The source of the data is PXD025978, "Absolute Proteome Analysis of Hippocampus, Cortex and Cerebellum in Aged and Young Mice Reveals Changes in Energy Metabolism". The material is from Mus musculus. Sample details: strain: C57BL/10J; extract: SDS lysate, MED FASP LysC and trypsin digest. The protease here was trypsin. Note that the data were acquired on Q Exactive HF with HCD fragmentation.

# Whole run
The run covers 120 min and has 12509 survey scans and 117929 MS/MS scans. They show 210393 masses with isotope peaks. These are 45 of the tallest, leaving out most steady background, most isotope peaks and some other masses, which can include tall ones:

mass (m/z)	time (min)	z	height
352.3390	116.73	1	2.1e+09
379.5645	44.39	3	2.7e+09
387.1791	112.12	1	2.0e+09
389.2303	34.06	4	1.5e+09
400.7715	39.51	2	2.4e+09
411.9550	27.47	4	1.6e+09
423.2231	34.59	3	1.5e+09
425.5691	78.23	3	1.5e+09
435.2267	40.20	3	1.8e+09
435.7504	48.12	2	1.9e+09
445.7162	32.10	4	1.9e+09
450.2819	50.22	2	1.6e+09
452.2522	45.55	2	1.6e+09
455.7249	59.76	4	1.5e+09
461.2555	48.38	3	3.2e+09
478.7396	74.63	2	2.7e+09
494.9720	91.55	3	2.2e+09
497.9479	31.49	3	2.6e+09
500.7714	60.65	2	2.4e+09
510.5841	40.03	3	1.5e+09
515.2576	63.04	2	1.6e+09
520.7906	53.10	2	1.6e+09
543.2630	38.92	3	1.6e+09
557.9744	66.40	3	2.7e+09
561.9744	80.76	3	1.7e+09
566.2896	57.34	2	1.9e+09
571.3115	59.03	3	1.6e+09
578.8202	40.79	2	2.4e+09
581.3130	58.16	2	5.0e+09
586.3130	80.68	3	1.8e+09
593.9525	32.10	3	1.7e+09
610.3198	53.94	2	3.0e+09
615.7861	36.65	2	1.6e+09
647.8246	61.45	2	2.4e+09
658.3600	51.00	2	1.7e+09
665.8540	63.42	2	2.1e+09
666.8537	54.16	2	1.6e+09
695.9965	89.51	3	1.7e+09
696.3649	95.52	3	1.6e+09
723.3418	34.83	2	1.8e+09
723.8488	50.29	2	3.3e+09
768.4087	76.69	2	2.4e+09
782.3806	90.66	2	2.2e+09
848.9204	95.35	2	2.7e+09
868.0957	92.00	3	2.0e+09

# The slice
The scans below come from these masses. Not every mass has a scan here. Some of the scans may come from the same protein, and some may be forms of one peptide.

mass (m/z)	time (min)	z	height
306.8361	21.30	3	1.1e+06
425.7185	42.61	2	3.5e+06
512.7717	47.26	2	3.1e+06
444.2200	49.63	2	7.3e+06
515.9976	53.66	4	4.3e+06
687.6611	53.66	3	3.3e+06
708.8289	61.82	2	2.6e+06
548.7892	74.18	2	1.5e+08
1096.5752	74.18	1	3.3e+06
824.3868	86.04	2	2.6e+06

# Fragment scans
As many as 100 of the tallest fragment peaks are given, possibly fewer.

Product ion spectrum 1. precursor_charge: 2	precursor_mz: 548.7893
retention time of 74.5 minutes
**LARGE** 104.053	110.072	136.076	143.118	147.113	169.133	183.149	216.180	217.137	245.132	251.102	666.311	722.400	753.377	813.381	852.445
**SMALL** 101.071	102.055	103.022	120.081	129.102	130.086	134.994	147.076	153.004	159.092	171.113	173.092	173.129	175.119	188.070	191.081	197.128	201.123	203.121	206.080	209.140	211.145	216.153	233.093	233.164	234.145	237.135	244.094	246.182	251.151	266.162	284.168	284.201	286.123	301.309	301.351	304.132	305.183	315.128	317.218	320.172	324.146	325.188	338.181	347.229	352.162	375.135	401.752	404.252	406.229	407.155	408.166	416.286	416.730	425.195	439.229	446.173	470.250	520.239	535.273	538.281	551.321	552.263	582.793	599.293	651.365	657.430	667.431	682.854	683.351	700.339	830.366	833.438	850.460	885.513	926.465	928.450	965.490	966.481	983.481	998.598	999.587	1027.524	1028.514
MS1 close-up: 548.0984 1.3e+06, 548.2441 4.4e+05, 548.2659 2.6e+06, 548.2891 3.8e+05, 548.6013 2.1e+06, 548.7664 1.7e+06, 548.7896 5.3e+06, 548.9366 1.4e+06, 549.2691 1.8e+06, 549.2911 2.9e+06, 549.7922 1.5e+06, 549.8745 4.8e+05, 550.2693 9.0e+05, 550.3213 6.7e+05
Best candidate: IMVSDFGLSK (near certain, 99%)
Source protein: Calcium/calmodulin-dependent protein kinase type 1B (Pnck, Q9QYK9)
Fragment assignments: y1 at 147.113, y2 at 234.145, y3 at 347.229, y4 at 404.252, y5 at 551.321, y7 at 753.377, y8 at 852.445, y9 at 983.481, b2 at 245.132, y1-H2O at 129.102, y1-NH3 at 130.086, a2 at 217.137, internal SDFG at 407.155, M immonium at 104.053, F immonium at 120.081
Probable second peptide in the scan: MDQAIIFCR, charge 2, m/z 548.77; its peaks: y1 at 175.119, b3 at 375.135, y3 at 425.195, b4 at 446.173, y4 at 538.281, y5 at 651.365, y6 at 722.400, y7 at 850.460, y8 at 965.490

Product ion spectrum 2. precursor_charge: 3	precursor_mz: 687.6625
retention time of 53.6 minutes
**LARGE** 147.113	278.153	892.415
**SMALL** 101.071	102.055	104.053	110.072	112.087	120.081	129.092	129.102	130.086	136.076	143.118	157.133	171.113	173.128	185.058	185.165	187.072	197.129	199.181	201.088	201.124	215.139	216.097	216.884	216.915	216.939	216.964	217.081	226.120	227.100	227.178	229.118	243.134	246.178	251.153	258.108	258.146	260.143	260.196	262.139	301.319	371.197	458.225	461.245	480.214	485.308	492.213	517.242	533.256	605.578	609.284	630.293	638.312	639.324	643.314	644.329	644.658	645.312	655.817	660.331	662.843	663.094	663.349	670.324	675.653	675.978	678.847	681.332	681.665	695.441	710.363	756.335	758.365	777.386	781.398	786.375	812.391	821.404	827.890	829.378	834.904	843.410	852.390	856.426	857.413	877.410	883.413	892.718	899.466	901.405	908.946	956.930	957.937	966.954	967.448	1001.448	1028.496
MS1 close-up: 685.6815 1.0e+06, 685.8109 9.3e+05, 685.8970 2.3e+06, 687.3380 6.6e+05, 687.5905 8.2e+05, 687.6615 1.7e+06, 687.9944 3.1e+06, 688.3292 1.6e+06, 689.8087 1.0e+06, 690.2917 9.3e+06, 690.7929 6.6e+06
Best candidate: ERTNEGVIEFRSYSDMK (near certain, 99%)
Source protein: Serine/arginine-rich splicing factor 6 (Srsf6, Q3TWW8)
Fragment assignments: y1 at 147.113, y2 at 278.153, y4 at 480.214, y8++ at 517.242, y10++ at 638.312, b5 at 630.293, b7 at 786.375, b8 at 899.466, b9 at 1028.496, b14++ at 834.904, b15++ at 892.415, b16++ at 957.937, y1-H2O at 129.102, y1-NH3 at 130.086, y2-H2O at 260.143, y14-NH3++ at 829.378, b15-H2O++ at 883.413, a1 at 102.055, prec-H2O+++ at 681.665, internal EG at 187.072, internal IE-CO at 215.139, internal TN at 216.097, internal IE at 243.134, M immonium at 104.053, R-NH3 immonium at 112.087, F immonium at 120.081, Y immonium at 136.076

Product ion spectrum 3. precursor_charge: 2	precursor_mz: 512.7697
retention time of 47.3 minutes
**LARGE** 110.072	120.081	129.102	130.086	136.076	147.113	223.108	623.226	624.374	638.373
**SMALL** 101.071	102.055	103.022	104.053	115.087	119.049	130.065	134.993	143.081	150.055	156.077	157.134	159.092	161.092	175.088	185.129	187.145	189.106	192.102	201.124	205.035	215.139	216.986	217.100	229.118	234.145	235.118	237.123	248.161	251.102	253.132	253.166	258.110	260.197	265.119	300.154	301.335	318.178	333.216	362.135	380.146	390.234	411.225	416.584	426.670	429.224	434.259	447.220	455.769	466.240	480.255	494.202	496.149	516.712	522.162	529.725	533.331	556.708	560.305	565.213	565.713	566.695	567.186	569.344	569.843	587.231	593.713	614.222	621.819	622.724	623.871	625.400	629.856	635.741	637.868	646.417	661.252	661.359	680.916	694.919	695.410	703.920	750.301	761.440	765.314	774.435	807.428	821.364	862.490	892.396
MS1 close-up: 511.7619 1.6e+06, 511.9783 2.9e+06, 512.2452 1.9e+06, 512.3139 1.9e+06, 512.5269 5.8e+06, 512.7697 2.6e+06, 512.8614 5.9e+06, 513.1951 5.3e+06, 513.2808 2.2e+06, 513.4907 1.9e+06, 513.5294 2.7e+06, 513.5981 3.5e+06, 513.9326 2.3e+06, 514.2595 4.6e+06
Best candidate: SYLTLENGK (near certain, 99%)
Source protein: Gamma-aminobutyric acid type B receptor subunit 1 (Gabbr1, Q9WV18)
Fragment assignments: y1 at 147.113, y3 at 318.178, y4 at 447.220, y5 at 560.305, y7 at 774.435, b2 at 251.102, y1-H2O at 129.102, y1-NH3 at 130.086, a2 at 223.108, E immonium at 102.055, Y immonium at 136.076

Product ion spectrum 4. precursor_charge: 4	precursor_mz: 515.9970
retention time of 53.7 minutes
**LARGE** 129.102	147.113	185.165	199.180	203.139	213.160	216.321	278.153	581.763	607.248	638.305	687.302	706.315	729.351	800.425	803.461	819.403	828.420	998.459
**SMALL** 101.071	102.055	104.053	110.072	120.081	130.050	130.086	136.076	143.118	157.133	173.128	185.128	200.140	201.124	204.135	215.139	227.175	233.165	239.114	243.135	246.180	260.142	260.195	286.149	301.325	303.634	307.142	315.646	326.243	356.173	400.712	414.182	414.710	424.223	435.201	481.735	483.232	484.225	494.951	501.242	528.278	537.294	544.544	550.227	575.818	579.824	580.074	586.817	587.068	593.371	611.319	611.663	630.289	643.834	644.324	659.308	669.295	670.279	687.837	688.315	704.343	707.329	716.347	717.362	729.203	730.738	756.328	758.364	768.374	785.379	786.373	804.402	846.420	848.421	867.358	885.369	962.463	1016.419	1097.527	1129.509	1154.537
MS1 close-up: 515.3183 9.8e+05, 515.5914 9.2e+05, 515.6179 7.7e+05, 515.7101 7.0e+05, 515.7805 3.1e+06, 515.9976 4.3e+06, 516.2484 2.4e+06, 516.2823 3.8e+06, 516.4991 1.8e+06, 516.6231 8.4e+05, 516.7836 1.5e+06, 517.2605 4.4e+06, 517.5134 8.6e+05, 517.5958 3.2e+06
Same neutral mass as scan 2, in a different charge state and at about the same time. Recurring here: scan 2's b5, b7, y1, y2 and y10++.
Best candidate: ERTNEGVIEFRSYSDMK (near certain, 99%)
Source protein: Serine/arginine-rich splicing factor 6 (Srsf6, Q3TWW8)
Fragment assignments: y1 at 147.113, y2 at 278.153, y9++ at 581.763, y10++ at 638.305, y11++ at 687.837, y12++ at 716.347, b2 at 286.149, b4 at 501.242, b5 at 630.289, b5++ at 315.646, b6 at 687.302, b7 at 786.373, y1-H2O at 129.102, y1-NH3 at 130.086, y2-H2O at 260.142, b4-H2O at 483.232, b6-H2O at 669.295, b6-NH3 at 670.279, a1 at 102.055, a6 at 659.308, M immonium at 104.053, F immonium at 120.081, Y immonium at 136.076

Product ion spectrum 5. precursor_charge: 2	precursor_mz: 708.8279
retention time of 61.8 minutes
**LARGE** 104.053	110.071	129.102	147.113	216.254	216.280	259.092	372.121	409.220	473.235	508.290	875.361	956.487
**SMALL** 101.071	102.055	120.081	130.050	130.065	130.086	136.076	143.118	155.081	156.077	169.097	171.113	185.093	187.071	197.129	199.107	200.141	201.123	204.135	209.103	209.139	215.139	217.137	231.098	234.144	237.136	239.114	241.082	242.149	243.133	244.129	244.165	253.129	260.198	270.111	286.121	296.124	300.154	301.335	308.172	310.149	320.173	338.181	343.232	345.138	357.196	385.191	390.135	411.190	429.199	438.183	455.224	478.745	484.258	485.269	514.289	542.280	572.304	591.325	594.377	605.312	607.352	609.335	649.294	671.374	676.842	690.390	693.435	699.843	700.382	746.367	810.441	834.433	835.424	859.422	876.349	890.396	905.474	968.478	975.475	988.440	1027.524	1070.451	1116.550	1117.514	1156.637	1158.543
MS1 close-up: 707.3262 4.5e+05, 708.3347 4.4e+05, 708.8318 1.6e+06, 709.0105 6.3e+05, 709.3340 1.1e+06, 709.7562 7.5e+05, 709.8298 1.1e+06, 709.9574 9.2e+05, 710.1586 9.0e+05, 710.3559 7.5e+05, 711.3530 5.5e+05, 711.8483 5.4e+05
Best candidate: EEMAPGMVVPGDGK (near certain, 99%)
Source protein: Eukaryotic translation initiation factor 4E transporter (Eif4enif1, Q9EST3)
Fragment assignments: y1 at 147.113, y2 at 204.135, y5 at 473.235, y6 at 572.304, y7 at 671.374, y10 at 956.487, y10++ at 478.745, y11 at 1027.524, b2 at 259.092, b3 at 390.135, y1-H2O at 129.102, y1-NH3 at 130.086, y5-H2O at 455.224, b2-H2O at 241.082, b3-H2O at 372.121, a1 at 102.055, a2 at 231.098, internal PGM at 286.121, internal PGMV at 385.191, internal PGMVV at 484.258, M immonium at 104.053

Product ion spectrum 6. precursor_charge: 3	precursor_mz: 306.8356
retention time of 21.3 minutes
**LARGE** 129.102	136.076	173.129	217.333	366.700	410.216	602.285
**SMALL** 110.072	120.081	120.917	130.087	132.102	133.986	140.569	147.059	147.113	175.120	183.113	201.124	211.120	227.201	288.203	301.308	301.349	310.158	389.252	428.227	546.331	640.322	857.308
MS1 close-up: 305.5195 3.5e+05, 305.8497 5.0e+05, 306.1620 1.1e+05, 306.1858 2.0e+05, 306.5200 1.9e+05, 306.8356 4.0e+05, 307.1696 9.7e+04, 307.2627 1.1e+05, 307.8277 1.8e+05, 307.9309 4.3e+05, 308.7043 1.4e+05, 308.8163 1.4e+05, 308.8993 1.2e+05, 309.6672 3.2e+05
Best candidate: no peptide assigned

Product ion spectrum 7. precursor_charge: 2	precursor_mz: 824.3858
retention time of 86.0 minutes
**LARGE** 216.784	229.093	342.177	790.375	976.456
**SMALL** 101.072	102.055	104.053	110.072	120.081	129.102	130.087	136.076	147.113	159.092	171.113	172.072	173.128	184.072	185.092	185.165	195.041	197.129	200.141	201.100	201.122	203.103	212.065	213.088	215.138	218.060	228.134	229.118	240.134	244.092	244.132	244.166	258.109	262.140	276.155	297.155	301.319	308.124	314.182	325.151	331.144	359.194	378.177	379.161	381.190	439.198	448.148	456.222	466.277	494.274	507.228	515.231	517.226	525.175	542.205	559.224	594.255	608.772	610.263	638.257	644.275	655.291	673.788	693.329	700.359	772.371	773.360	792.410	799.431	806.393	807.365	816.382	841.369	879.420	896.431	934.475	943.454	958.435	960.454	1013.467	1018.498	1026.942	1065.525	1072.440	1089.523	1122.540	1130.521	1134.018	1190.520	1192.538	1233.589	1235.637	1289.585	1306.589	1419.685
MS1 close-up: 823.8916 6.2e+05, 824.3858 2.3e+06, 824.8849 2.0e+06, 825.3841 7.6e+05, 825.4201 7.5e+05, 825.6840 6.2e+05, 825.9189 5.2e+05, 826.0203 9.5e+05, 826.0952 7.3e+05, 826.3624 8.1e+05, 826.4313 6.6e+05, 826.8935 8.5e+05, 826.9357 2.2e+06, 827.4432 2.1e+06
Best candidate: NNINCLWPVSCQEK (near certain, 99%)
Source protein: Lymphocyte antigen 6E (Ly6e, Q64253)
Fragment assignments: y1 at 147.113, y2 at 276.155, y4 at 507.228, y5 at 594.255, y6 at 693.329, y7 at 790.375, y8 at 976.456, y10 at 1192.538, y11 at 1306.589, y12 at 1419.685, b2 at 229.093, b3 at 342.177, b4 at 456.222, b5 at 559.224, y1-H2O at 129.102, y1-NH3 at 130.087, y7-H2O at 772.371, y7-NH3 at 773.360, y8-H2O at 958.435, b2-NH3 at 212.065, b3-NH3 at 325.151, b4-NH3 at 439.198, b5-NH3 at 542.205, b6-NH3 at 655.291, b7-NH3 at 841.369, a2 at 201.100, a3 at 314.182, internal PV at 197.129, internal NI-CO at 200.141, internal NC at 218.060, internal NI at 228.134, internal QE at 258.109, internal INC at 331.144, internal SCQE at 448.148, internal PVSCQ at 515.231, internal NCLW at 517.226, internal PVSCQE at 644.275, Q immonium at 101.072, E immonium at 102.055, W immonium at 159.092

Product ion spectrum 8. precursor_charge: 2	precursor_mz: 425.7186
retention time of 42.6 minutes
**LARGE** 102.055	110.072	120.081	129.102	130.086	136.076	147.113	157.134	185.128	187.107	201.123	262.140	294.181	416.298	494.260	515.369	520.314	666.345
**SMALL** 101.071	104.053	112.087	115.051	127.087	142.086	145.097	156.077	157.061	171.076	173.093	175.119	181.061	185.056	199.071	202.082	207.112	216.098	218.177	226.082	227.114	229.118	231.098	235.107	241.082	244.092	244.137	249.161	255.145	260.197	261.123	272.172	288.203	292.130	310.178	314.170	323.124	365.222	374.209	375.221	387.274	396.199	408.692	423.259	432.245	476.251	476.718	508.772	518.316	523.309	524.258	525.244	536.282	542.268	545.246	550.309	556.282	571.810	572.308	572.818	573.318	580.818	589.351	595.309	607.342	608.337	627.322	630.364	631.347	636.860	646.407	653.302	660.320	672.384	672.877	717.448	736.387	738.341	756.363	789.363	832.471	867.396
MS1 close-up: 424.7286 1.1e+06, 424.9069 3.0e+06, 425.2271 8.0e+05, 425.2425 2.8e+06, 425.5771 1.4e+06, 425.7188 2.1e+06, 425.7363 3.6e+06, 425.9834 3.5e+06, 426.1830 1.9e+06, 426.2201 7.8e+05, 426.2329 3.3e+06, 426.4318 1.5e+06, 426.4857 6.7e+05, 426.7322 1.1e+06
Best candidate: NELEAFK (near certain, 99%)
Source protein: Hsp90 co-chaperone Cdc37-like 1 (Cdc37l1, Q9CZP7)
Fragment assignments: y1 at 147.113, y2 at 294.181, y3 at 365.222, y4 at 494.260, y5 at 607.342, y6 at 736.387, b2 at 244.092, y1-H2O at 129.102, y1-NH3 at 130.086, y4-H2O at 476.251, b2-H2O at 226.082, a2 at 216.098, E immonium at 102.055, F immonium at 120.081
Probable second peptide in the scan: VEEAGRQVDAMVLRK, charge 4, m/z 425.98; its peaks: b2 at 229.118, y3 at 416.298, y4 at 515.369, y5 at 646.407, y6 at 717.448, y7 at 832.471

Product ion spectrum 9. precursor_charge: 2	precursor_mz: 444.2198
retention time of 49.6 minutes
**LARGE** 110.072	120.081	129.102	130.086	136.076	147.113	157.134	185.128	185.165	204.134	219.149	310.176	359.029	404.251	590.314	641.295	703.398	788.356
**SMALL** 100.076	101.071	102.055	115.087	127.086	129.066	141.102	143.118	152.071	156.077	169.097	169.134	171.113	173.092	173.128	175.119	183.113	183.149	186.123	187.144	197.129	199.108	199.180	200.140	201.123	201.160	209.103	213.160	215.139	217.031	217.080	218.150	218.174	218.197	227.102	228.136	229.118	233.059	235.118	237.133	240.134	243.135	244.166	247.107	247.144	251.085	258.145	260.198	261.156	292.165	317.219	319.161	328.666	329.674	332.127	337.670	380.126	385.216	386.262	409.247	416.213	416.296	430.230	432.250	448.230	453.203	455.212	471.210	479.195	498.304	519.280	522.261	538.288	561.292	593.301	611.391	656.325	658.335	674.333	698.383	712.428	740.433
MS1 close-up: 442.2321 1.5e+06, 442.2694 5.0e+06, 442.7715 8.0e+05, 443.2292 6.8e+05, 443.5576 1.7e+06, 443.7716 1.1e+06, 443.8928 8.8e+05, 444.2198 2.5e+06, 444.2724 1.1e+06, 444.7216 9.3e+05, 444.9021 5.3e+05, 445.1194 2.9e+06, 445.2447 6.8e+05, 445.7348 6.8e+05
Best candidate: VFCEVYK (near certain, 99%)
Source protein: Gamma-aminobutyric acid type B receptor subunit 1 (Gabbr1, Q9WV18)
Fragment assignments: y1 at 147.113, y2 at 310.176, y3 at 409.247, y4 at 538.288, y5 at 641.295, b2 at 247.144, b4 at 479.195, y1-H2O at 129.102, y1-NH3 at 130.086, y2-H2O at 292.165, a2 at 219.149, internal CEV at 332.127, internal FCE at 380.126, E immonium at 102.055, F immonium at 120.081, Y immonium at 136.076

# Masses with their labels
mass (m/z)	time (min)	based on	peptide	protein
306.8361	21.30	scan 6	no label	-
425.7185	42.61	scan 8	NELEAFK	Cdc37l1
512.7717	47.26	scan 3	SYLTLENGK	Gabbr1
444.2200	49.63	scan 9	VFCEVYK	Gabbr1
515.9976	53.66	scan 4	ERTNEGVIEFRSYSDMK	Srsf6
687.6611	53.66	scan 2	ERTNEGVIEFRSYSDMK	Srsf6
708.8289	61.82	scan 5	EEMAPGMVVPGDGK	Eif4enif1
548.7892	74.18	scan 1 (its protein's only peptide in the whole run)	IMVSDFGLSK	Pnck (rests on one peptide)
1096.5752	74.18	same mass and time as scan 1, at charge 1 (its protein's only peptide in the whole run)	IMVSDFGLSK	Pnck (rests on one peptide)
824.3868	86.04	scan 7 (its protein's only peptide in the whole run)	NNINCLWPVSCQEK	Ly6e (rests on one peptide)

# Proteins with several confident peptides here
- Scans 3 and 9: 2 peptides of Gamma-aminobutyric acid type B receptor subunit 1 (Gabbr1, Q9WV18). These scans cover residues 102-110 and 373-379 of its 960 residues.